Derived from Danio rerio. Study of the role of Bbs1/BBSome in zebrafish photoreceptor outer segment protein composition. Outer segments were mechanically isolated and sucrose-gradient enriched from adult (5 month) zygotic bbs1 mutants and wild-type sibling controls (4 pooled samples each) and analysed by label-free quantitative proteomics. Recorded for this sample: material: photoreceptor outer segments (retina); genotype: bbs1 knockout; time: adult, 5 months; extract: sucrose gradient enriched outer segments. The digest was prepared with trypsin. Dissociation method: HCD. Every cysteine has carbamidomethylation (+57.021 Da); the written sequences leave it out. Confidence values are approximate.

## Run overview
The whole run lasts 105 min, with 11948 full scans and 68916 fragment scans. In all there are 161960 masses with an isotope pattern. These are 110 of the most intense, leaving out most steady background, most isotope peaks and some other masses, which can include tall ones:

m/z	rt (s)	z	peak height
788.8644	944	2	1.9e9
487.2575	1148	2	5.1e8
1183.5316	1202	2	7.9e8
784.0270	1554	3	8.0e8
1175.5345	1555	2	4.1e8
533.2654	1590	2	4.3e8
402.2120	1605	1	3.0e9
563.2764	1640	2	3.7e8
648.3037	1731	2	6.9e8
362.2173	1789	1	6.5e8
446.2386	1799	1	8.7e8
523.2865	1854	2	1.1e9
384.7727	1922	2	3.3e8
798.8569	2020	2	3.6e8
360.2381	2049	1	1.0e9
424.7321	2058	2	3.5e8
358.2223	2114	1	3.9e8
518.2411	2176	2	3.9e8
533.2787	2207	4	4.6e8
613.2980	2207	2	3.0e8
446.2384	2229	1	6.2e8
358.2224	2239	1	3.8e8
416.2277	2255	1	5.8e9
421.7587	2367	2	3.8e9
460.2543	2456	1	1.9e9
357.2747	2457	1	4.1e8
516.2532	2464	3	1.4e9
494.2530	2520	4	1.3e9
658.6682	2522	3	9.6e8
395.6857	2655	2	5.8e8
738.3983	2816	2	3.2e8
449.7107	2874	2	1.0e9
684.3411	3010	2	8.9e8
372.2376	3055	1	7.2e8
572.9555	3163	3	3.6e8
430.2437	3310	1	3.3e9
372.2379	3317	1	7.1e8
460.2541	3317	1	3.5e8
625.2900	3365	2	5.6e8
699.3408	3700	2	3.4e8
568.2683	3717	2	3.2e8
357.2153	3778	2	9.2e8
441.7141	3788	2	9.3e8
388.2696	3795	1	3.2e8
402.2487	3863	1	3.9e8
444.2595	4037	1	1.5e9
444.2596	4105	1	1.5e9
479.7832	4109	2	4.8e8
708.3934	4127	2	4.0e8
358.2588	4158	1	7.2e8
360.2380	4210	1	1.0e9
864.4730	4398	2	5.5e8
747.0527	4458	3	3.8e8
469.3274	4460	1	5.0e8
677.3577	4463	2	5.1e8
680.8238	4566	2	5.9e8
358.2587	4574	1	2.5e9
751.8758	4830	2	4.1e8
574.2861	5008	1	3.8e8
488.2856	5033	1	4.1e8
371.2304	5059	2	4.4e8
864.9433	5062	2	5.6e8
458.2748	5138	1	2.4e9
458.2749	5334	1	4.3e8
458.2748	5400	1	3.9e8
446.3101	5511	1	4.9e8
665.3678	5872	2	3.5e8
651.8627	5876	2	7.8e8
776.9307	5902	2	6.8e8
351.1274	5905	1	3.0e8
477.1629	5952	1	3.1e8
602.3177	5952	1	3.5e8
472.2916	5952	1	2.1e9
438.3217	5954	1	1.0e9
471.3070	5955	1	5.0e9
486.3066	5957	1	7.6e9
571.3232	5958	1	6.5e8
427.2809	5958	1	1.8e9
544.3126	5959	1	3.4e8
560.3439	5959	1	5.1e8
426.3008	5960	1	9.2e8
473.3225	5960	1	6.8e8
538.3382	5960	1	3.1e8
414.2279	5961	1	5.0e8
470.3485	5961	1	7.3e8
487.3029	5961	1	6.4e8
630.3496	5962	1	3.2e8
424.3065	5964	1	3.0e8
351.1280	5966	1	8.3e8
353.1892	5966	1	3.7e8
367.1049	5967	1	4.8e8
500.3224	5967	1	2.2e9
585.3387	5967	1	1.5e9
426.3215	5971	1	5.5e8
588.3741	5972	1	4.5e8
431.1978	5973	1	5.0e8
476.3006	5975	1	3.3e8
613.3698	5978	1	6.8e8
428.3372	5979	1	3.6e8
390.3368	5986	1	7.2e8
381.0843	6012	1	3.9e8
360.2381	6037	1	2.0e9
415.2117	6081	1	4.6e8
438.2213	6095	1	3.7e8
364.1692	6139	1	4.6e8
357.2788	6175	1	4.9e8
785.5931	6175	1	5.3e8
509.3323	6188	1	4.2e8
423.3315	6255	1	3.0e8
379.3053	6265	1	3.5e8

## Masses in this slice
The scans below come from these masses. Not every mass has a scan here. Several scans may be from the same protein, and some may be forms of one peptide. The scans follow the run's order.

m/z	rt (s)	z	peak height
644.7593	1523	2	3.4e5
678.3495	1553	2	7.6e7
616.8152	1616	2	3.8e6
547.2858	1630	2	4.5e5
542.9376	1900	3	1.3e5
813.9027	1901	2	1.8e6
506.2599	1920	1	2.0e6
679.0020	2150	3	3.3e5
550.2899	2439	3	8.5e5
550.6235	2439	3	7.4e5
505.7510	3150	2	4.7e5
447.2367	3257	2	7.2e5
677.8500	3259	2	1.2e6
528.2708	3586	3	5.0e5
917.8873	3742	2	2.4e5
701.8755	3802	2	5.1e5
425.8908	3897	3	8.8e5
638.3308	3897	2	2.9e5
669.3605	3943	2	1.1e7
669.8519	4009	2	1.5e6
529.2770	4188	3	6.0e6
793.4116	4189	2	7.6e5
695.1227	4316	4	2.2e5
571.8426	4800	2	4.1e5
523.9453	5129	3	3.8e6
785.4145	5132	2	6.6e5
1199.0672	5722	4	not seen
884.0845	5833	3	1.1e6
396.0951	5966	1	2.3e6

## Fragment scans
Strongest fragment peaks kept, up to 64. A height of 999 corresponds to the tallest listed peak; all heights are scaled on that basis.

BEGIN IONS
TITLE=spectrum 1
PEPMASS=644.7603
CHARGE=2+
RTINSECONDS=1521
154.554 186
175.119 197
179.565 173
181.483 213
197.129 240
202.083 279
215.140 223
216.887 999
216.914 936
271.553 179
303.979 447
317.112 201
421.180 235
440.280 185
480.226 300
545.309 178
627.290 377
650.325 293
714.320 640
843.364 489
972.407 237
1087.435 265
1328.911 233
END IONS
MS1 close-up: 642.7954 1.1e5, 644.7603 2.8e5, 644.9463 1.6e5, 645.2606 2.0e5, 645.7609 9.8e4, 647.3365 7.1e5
Fragment annotation: y6 714.320; y7 843.364; y5 627.290; y4 480.226; y6-CH4SO 650.325; b2 202.083; y9 1087.435; y8 972.407; b3 317.112; y1 175.119
What it could be: {"SNDEESFAM(ox)SR": "99%"}
From: Cystathionine beta-synthase (cbsb, A0A8M1N4Z7)

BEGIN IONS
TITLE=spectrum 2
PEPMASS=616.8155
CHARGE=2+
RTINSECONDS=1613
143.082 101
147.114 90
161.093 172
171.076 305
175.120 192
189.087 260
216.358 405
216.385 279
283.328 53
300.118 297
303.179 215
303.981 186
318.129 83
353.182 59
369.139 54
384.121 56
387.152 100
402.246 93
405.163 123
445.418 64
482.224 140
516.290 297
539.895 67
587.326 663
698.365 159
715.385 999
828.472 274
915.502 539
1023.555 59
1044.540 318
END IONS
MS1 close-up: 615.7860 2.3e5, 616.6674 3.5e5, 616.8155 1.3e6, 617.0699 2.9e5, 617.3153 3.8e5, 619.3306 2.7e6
Fragment annotation: y6 715.385; y5 587.326; y8 915.502; y9 1044.540; b2-H2O 171.076; b3-H2O 300.118; y4 516.290; y7 828.472; b2 189.087; y2 303.179; y1 175.120; a2 161.093; y6-NH3 698.365; b4 405.163; b4-H2O 387.152; y3 402.246; b3 318.129
What it could be: {"STESLQANVQR": "99%"}
From: Large ribosomal subunit protein eL13 (rpl13, Q90Z10)

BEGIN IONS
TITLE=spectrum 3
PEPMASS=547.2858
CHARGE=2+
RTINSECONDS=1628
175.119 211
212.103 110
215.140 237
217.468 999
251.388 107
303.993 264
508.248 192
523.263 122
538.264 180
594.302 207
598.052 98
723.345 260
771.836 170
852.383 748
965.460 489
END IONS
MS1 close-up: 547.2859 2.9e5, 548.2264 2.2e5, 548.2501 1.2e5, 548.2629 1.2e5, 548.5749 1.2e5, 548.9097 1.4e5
Fragment annotation: y7 852.383; y8 965.460; y6 723.345; y1 175.119; y5 594.302; y4 523.263
What it could be: {"KLEEAFNSR": "99%"}
From: Thimet oligopeptidase isoform X1 (thop1, A0AC58GQ34)

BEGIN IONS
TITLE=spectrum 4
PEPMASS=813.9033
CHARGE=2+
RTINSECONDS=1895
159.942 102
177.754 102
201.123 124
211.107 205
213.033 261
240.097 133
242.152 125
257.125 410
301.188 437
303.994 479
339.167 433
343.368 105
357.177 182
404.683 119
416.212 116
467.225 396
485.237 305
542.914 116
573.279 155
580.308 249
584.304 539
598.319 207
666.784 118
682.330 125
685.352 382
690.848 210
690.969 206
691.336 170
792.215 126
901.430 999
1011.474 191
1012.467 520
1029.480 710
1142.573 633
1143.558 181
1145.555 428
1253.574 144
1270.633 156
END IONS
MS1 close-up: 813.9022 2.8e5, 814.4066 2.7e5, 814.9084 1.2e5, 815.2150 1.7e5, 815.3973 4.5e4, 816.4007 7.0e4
Fragment annotation: y9 901.430; y10 1029.480; y11 1142.573; y6 584.304; y10-NH3 1012.467; y3 301.188; b3-H2O 339.167; QQ internal 257.125; b4-H2O 467.225; y7 685.352; b4 485.237; b5-H2O 580.308; y13-H2O^2+ 690.848; b5 598.319; b2-H2O 211.107; y10-H2O 1011.474; b3 357.177; y13-NH3^2+ 691.336; y12 1270.633; QL internal 242.152; a2 201.123; y4 416.212
What it could be: {"EVQQLQSETPADGPK": "99%"}
From: NADH dehydrogenase [ubiquinone] 1 beta subcomplex subunit 9 (ndufb9, Q567Y4)

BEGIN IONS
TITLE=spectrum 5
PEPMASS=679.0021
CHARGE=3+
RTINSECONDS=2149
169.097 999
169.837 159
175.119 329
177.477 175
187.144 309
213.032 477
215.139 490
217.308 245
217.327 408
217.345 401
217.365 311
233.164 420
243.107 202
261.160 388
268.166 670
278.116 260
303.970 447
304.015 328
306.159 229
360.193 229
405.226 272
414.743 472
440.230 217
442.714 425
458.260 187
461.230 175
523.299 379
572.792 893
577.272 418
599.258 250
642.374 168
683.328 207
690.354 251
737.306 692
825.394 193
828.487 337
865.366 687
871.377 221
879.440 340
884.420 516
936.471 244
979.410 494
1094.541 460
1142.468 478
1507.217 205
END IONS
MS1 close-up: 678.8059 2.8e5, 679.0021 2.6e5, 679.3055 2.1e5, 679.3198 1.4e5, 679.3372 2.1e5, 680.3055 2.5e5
Fragment annotation: b2 169.097; b3 268.166; y18^2+ 884.420; y11 1094.541; y5 523.299; y9 936.471; y8^2+ 440.230; y6 683.328
What it could be: {"PAVPSSSESVGTGPVCPHAAK": "90%"}
From: Cystathionine beta-synthase (cbsb, A0A8M1N4Z7)
Further peaks fit a co-eluting peptide: ITYNQCGDVMR/2 at m/z 678.81, with y1 175.119; b2 215.139; y2 306.159; y3 405.226; y5 577.272; y6 737.306; y7 865.366; y8 979.410; y9 1142.468

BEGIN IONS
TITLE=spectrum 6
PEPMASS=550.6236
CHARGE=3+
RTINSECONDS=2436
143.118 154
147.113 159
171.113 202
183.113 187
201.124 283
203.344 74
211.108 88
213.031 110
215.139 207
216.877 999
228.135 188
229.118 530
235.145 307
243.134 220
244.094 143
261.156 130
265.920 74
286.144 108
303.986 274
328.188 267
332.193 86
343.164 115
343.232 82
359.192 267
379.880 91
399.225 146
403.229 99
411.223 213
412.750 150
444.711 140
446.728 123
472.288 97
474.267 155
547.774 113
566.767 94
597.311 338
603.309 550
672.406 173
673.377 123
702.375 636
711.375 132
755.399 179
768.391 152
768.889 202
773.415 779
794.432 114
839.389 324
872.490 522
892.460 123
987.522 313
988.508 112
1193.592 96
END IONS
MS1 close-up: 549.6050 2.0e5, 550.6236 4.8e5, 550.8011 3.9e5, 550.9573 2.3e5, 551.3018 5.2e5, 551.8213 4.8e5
Fragment annotation: y13-H2O^2+ 702.375; y11^2+ 597.311; EVV internal 328.188; y3 359.192; y14^2+ 13C 768.889; b2 228.135; y7 755.399; y1 147.113; y14^2+ 768.391; y13^2+ 711.375; y8 892.460; y8^2+ 446.728; NEV internal 343.164; y10^2+ 547.774; y11 1193.592; b2-NH3 211.108
What it could be: {"LNEVVTTHGPIEPDK as its M+1 isotope": "99%"}
From: Glycylpeptide N-tetradecanoyltransferase 2 (nmt2, A7YT82)

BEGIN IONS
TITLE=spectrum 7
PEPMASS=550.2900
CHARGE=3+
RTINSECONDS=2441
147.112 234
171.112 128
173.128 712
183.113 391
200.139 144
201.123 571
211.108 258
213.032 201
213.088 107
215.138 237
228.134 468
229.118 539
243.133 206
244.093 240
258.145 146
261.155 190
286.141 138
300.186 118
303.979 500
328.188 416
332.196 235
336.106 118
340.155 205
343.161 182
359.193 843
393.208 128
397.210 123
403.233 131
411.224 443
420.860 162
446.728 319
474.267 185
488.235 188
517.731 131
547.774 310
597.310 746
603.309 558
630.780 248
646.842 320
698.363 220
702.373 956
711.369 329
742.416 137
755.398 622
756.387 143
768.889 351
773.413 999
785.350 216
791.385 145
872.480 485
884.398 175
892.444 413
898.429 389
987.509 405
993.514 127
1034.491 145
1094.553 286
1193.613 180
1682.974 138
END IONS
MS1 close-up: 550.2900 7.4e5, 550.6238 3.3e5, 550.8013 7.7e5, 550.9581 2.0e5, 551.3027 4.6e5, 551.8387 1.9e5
Fragment annotation: y13-H2O^2+ 702.373; y3 359.193; y11^2+ 597.310; y7 755.398; b2 228.134; y8 892.444; y13^2+ 711.369; y12^2+ 646.842; y8^2+ 446.728; y10^2+ 547.774; y10 1094.553; b2-NH3 211.108; y1 147.112; y6 698.363; b3-NH3 340.155; y4 488.235; NEV internal 343.161; y11 1193.613; a2 200.139; y9 993.514; GPIE internal 397.210
What it could be: {"LNEVVTTHGPIEPDK": "99%"}
From: Glycylpeptide N-tetradecanoyltransferase 2 (nmt2, A7YT82)
Further peaks fit a co-eluting peptide: IDVAVEAAAGGK/2 at m/z 550.80, with b2 229.118; y3 261.155; b3 328.188; y6 474.267; y7 603.309; y9 773.413; y10 872.480; y11 987.509

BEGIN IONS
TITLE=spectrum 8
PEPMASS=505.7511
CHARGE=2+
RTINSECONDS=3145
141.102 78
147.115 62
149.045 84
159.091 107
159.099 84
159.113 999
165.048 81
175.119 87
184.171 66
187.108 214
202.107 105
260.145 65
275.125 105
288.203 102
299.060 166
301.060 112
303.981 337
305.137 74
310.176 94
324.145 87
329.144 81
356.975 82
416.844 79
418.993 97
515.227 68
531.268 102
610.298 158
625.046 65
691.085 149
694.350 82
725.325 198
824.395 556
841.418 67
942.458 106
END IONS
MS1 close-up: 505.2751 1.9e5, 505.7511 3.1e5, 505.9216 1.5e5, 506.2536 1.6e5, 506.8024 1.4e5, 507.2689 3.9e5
Fragment annotation: a2 159.113; y6 824.395; b2 187.108; y5 725.325; y4 610.298; immonium W 159.091; y2 310.176; VDN internal 329.144; VDNW internal 515.227; y1 147.115
What it could be: {"SVVDNWYK": "99%"}
From: Cystathionine beta-synthase (cbsb, A0A8M1N4Z7)

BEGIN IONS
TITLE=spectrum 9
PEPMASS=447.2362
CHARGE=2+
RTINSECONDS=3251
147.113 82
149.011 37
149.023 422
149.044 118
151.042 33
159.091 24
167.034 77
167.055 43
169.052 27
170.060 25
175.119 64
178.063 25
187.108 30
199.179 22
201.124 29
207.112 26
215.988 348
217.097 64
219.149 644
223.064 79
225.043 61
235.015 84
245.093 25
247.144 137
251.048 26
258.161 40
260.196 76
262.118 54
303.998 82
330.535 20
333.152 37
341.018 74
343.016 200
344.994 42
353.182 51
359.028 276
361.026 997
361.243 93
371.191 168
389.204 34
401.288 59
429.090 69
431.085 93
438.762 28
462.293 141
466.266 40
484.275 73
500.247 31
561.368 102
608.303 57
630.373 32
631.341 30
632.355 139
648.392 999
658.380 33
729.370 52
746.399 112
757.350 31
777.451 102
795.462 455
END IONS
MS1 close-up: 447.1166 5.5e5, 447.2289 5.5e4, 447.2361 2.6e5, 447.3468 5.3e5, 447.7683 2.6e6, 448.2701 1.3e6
Fragment annotation: y5 632.355; y6 746.399; y1 175.119; y3 401.288; b2 262.118; y6-NH3 729.370; b3 333.152; b2-NH3 245.093
What it could be: {"FNACLLR": "90%"}
From: NADH dehydrogenase [ubiquinone] 1 beta subcomplex subunit 9 (ndufb9, Q567Y4)
Further peaks fit a co-eluting peptide: VFSVTTIK/2 at m/z 447.77, with y1 147.113; b2 247.144; y2 260.196; y3 361.243; y4 462.293; y6 648.392; y7 795.462

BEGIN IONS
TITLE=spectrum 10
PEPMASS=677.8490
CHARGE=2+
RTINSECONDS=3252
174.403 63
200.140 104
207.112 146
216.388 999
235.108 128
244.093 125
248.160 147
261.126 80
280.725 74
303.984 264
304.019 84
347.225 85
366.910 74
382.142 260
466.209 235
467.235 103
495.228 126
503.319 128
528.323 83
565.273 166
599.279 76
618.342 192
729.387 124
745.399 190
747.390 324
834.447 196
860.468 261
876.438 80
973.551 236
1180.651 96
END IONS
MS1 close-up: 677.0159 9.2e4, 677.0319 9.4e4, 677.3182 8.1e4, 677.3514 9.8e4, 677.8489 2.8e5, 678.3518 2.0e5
Fragment annotation: y7 747.390; y8 860.468; b3 382.142; y9 973.551; y6 618.342; y2 248.160; a2 207.112; b2 235.108; y5 503.319; b4 495.228; y7-H2O 729.387; y3 347.225; M(ox)L internal 261.126
What it could be: {"YAM(ox)LIEN(deam)GVVTK": "99%"}
From: Peroxiredoxin-5 (prdx5, Q502C8)

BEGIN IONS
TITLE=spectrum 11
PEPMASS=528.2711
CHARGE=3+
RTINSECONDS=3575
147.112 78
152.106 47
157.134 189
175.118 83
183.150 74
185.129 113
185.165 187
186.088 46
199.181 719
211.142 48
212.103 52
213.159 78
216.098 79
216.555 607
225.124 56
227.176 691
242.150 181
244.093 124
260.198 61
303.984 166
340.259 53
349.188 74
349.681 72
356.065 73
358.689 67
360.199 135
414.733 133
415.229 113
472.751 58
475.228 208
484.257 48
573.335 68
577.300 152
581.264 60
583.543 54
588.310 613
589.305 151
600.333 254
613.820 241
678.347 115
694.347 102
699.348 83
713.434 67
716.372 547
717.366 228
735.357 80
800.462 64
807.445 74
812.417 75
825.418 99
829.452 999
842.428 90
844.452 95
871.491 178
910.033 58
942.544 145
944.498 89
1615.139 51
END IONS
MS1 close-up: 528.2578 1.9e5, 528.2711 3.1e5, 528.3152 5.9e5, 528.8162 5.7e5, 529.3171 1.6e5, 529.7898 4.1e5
Fragment annotation: y10^2+ 613.820; b2 244.093; y5 694.347; y7 944.498; y1 175.118; a2 216.098; y6 807.445; y4 581.264; y7^2+ 472.751
What it could be: {"NEIPNAHILDQYR": "90%"}
From: Cystathionine beta-synthase (cbsb, A0A8M1N4Z7)
Further peaks fit a co-eluting peptide: ETFTDIMAK/2 at m/z 528.26, with y1 147.112; y3 349.188; y5 577.300; y6 678.347; y7 825.418

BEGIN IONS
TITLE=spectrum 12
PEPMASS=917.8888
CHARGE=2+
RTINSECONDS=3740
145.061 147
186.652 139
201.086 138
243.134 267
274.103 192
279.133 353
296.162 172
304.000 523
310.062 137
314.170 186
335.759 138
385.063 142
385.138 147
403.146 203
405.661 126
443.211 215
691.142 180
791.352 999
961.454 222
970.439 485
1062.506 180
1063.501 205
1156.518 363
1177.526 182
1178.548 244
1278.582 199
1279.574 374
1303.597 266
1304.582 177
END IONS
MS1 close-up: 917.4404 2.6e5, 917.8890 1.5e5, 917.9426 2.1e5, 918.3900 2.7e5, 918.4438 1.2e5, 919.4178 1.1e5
Fragment annotation: y8 970.439; y9 1156.518; y2 279.133; y10 1303.597; b4 403.146; b3 274.103; b2 145.061; b4-H2O 385.138
What it could be: {"SGEEEFWSNQHPQPY": "99%"}
From: NADH dehydrogenase [ubiquinone] 1 beta subcomplex subunit 9 (ndufb9, Q567Y4)

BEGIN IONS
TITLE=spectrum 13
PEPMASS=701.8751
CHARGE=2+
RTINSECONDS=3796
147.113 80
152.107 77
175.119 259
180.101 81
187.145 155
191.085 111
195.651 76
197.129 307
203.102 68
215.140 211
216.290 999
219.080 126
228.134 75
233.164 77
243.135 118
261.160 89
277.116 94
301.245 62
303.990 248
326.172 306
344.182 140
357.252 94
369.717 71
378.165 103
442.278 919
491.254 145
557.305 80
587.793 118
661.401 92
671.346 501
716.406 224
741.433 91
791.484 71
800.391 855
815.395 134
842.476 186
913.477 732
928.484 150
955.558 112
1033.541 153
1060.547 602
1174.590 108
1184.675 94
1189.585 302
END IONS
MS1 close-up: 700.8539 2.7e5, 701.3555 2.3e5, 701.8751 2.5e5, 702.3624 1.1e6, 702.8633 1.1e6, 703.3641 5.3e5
Fragment annotation: y8 842.476; b2 219.080; y9 955.558; a2 191.085; y11 1184.675; y3 357.252; y7 741.433; y1 147.113
What it could be: {"M(ox)ATQLTGPVMPIK": "90%"}
From: Large ribosomal subunit protein eL13 (rpl13, Q90Z10)
Further peaks fit a co-eluting peptide: LTEFLENDPAVR/2 at m/z 702.36, with y1 175.119; b2 215.140; b3 344.182; y4 442.278; b4 491.254; y5 557.305; y6 671.346; y7 800.391; y8 913.477; y9 1060.547; y10 1189.585

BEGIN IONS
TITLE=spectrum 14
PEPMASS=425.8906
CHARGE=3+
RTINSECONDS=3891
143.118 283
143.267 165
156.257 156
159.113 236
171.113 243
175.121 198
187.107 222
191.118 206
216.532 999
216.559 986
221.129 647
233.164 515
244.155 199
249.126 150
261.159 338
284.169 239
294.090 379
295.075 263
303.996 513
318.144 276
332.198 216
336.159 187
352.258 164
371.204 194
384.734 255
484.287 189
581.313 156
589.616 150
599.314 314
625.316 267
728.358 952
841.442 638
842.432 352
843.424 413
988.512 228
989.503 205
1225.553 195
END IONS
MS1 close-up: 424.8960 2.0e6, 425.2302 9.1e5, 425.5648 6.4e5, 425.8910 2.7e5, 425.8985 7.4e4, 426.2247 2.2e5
Fragment annotation: y6 728.358; y7 841.442; y5 599.314; y2 284.169; a2 159.113; y8 988.512; b2 187.107; y3 371.204; y4 484.287
What it could be: {"VSTFLEDLSHK": "99%"}
From: Thimet oligopeptidase isoform X1 (thop1, A0AC58GQ34)

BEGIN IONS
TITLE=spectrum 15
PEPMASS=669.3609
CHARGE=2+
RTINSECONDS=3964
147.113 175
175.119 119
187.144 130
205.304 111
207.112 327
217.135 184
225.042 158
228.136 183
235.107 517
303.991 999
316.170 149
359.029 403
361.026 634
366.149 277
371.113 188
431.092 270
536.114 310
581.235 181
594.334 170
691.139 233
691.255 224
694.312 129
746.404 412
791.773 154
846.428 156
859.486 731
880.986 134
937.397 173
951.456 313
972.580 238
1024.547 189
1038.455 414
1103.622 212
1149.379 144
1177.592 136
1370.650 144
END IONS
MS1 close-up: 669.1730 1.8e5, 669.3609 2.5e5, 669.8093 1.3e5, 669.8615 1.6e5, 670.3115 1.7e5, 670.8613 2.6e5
Fragment annotation: y8 859.486; b2 235.107; y7 746.404; a2 207.112; b3 366.149; y9 972.580; y10 1103.622; y1 147.113; AML internal 316.170
What it could be: {"YAMLIENGVVTK": "90%"}
From: Peroxiredoxin-5 (prdx5, Q502C8)

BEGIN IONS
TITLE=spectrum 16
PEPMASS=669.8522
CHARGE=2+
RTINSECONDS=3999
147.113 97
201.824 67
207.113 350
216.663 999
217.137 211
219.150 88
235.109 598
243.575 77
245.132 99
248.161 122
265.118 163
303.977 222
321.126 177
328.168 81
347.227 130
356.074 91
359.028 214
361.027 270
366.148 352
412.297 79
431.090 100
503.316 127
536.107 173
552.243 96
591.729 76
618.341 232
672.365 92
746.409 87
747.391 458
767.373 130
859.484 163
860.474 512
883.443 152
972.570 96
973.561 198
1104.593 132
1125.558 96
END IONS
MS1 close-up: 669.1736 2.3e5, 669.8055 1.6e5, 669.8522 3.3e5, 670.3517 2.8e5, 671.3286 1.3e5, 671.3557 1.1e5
Against scan 15, this peptide measures about 0.98 Da heavier. The peaks in common include that scan's b2, b3 and y1. Moved by the same mass: that scan's y7 to 747.391, y8 to 860.474, y9 to 973.561, y10 to 1104.593.
Fragment annotation: b2 235.109; y8 860.474; y7 747.391; b3 366.148; a2 207.113; y6 618.341; ML-CO internal 217.137; y9 973.561; y10 1104.593; y3 347.227; y5 503.316; y2 248.161; ML internal 245.132; y1 147.113
What it could be: {"YAMLIEN(deam)GVVTK": "99%"}
From: Peroxiredoxin-5 (prdx5, Q502C8)

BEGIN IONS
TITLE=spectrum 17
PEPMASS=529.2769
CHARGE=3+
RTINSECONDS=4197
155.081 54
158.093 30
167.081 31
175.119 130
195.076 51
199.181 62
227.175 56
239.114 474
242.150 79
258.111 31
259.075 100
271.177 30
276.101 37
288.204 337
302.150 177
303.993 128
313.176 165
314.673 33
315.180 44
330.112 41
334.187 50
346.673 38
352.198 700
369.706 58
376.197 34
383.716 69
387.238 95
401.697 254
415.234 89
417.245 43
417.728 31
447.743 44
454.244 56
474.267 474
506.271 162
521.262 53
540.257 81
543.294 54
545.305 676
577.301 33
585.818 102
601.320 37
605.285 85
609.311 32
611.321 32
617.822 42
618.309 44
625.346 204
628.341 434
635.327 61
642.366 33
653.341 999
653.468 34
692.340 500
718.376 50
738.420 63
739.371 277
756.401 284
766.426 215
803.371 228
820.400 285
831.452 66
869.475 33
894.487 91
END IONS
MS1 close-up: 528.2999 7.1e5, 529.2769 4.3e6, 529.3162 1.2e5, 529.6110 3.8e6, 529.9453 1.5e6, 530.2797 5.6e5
Fragment annotation: b6 653.341; b3 352.198; y5 545.305; y6 692.340; y4 474.267; b2 239.114; y6-CH4SO 628.341; y2 288.204; y7 820.400; y7-CH4SO 756.401; y7-H2O^2+ 401.697; y7-NH3 803.371; b7 766.426; a6 625.346; PGF internal 302.150; b5 506.271; y1 175.119; y11-CH4SO^2+ 585.818; b8 894.487; LPGF internal 415.234; IQ internal 242.150; b7^2+ 383.716; b6-H2O 635.327; PGFIQ internal 543.294; PG internal 155.081; b9^2+ 521.262; b3-H2O 334.187; b8^2+ 447.743; y3 417.245; y11^2+ 617.822; y6^2+ 346.673; QM(ox) internal 276.101; y6-CH4SO^2+ 314.673; AGE internal 258.111; y1-NH3 158.093; y2-NH3 271.177
What it could be: {"THLPGFIQM(ox)AGELR": "99%"}
From: Peroxiredoxin-5 (prdx5, Q502C8)

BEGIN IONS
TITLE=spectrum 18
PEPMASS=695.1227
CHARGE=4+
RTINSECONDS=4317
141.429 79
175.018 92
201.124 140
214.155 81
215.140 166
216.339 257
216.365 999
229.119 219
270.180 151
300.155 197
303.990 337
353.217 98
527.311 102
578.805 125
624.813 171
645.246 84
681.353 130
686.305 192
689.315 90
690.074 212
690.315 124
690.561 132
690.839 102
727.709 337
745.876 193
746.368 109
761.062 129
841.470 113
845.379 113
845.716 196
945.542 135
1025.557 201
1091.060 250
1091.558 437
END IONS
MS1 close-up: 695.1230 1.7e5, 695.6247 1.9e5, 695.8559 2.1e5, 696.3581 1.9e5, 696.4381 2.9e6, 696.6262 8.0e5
Fragment annotation: nothing assigned
What it could be: unidentified

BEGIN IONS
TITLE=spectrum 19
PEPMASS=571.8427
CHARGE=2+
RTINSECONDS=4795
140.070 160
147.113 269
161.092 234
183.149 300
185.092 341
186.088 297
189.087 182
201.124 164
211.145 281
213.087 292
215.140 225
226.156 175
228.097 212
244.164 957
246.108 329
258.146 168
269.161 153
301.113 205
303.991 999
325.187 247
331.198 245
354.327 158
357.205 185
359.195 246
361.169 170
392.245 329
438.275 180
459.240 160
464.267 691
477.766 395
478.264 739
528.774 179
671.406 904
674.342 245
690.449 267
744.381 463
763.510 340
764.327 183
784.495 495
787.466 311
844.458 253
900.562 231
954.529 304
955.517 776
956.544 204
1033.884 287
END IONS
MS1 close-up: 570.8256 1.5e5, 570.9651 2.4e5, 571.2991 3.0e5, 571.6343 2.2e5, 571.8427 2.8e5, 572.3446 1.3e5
Fragment annotation: y6 671.406; y7 784.495; b3 246.108; y1 147.113; b4 359.195; a4 331.198; a2 161.092; b3-H2O 228.097; b2 189.087
What it could be: {"TSGILPNILSK": "80%"}
From: Cystathionine beta-synthase (cbsb, A0A8M1N4Z7), if the peptide is right

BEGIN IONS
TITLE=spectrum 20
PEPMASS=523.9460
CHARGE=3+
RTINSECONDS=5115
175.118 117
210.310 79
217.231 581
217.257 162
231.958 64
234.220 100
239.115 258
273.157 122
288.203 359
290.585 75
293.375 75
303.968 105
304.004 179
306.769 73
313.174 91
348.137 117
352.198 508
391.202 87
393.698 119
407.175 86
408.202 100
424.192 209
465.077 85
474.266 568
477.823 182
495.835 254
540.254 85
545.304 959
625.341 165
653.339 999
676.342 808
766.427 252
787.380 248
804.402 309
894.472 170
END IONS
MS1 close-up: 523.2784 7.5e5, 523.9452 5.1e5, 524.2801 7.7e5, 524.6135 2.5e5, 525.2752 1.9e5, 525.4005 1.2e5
Against scan 17, the neutral mass is about 15.99 Da lighter. Shared peaks include that scan's b2, b3, b6, b7, y1, y2, y4 and y5. Moved by the same mass: that scan's y6 to 676.342, y7 to 804.402.
Fragment annotation: b6 653.339; y5 545.304; y6 676.342; y4 474.266; b3 352.198; y2 288.203; y7 804.402; b2 239.115; b7 766.427; y7-NH3 787.380; a6 625.341; y5^2+ 273.157; y7-H2O^2+ 393.698; y1 175.118
What it could be: {"THLPGFIQMAGELR": "99%"}
From: Peroxiredoxin-5 (prdx5, Q502C8)

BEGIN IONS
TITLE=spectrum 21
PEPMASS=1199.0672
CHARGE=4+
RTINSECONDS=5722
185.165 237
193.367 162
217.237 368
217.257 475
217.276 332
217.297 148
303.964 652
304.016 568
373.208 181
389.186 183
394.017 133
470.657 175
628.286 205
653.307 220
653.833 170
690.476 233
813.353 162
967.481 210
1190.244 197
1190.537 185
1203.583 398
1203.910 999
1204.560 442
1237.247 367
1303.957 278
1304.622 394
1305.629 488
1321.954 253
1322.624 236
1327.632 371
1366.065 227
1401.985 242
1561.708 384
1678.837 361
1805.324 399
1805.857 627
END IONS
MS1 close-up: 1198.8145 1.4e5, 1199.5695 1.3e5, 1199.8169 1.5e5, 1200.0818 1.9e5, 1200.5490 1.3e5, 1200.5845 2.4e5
Fragment annotation: nothing assigned
What it could be: unassigned

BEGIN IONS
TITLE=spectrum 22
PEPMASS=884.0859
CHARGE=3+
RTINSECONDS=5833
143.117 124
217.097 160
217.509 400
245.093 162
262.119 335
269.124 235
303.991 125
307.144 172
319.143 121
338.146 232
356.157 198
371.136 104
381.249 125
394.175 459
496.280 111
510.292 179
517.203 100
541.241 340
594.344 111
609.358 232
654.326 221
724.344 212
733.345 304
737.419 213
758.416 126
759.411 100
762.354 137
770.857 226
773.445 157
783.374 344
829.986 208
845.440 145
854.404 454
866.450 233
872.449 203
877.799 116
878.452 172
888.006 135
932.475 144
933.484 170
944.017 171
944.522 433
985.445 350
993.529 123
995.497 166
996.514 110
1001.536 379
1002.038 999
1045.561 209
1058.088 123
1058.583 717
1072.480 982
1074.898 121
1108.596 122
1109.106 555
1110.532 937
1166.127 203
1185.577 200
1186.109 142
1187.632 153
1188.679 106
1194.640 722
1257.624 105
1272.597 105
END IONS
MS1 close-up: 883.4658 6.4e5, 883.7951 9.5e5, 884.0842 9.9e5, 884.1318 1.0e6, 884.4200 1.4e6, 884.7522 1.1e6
Fragment annotation: y9 1072.480; b10 1110.532; y3 394.175; y7 854.404; y8 985.445; y6 783.374; y4 541.241; y4-H2O^2+ 262.119; PGN internal 269.124; b8 866.450; b6 609.358; y14^2+ 770.857; y5 654.326; b7 737.419; y10 1185.577; PGNS internal 356.157; b5 510.292; y2 307.144; b9 995.497; y14-NH3^2+ 762.354; b4 381.249; y11 1272.597
What it could be: {"LPAVEVQEEDPGNSLSMAELFSCK": "99%"}
From: Peroxiredoxin-5 (prdx5, Q502C8)

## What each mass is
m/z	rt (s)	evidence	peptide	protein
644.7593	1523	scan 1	SNDEESFAM(ox)SR	cbsb
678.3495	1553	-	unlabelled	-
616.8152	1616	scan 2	STESLQANVQR	rpl13
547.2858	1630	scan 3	KLEEAFNSR	thop1
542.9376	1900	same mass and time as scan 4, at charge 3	EVQQLQSETPADGPK	ndufb9
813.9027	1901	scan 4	EVQQLQSETPADGPK	ndufb9
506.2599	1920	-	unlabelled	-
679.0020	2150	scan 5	PAVPSSSESVGTGPVCPHAAK	cbsb
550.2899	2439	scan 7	LNEVVTTHGPIEPDK	nmt2
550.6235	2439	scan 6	LNEVVTTHGPIEPDK as its M+1 isotope	nmt2
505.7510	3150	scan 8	SVVDNWYK	cbsb
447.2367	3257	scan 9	FNACLLR	ndufb9
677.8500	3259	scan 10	YAM(ox)LIEN(deam)GVVTK	prdx5
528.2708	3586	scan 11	NEIPNAHILDQYR	cbsb
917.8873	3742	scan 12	SGEEEFWSNQHPQPY	ndufb9
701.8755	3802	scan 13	M(ox)ATQLTGPVMPIK	rpl13
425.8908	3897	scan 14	VSTFLEDLSHK	thop1
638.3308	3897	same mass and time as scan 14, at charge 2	VSTFLEDLSHK	thop1
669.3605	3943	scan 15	YAMLIENGVVTK	prdx5
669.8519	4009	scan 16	YAMLIEN(deam)GVVTK	prdx5
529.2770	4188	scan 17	THLPGFIQM(ox)AGELR	prdx5
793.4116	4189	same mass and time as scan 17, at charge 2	THLPGFIQM(ox)AGELR	prdx5
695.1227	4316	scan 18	unlabelled	-
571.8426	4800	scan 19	TSGILPNILSK (uncertain)	cbsb, if the peptide is right
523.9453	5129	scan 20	THLPGFIQMAGELR	prdx5
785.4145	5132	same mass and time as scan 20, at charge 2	THLPGFIQMAGELR	prdx5
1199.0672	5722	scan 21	unlabelled	-
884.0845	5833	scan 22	LPAVEVQEEDPGNSLSMAELFSCK	prdx5
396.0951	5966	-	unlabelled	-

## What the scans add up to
- Scans 1, 5, 8 and 11: 4 peptides of Cystathionine beta-synthase (cbsb, A0A8M1N4Z7). These scans cover residues 2-22, 247-259 and 353-371 of its 597 residues. Scan 19 may belong here too.
- Scans 2 and 13: 2 peptides of Large ribosomal subunit protein eL13 (rpl13, Q90Z10). These scans cover residues 106-116 and 146-158 of its 211 residues.
- Scans 3 and 14: 2 peptides of Thimet oligopeptidase isoform X1 (thop1, A0AC58GQ34). These scans cover residues 257-265 and 309-319 of its 707 residues.
- Scans 4, 9 and 12: 3 peptides of NADH dehydrogenase [ubiquinone] 1 beta subcomplex subunit 9 (ndufb9, Q567Y4). These scans cover residues 35-41, 62-76 and 132-146 of its 175 residues.
- Scans 10, 15, 16, 17, 20 and 22: 3 peptides of Peroxiredoxin-5 (prdx5, Q502C8). These scans cover residues 9-32, 50-63 and 129-140 of its 162 residues.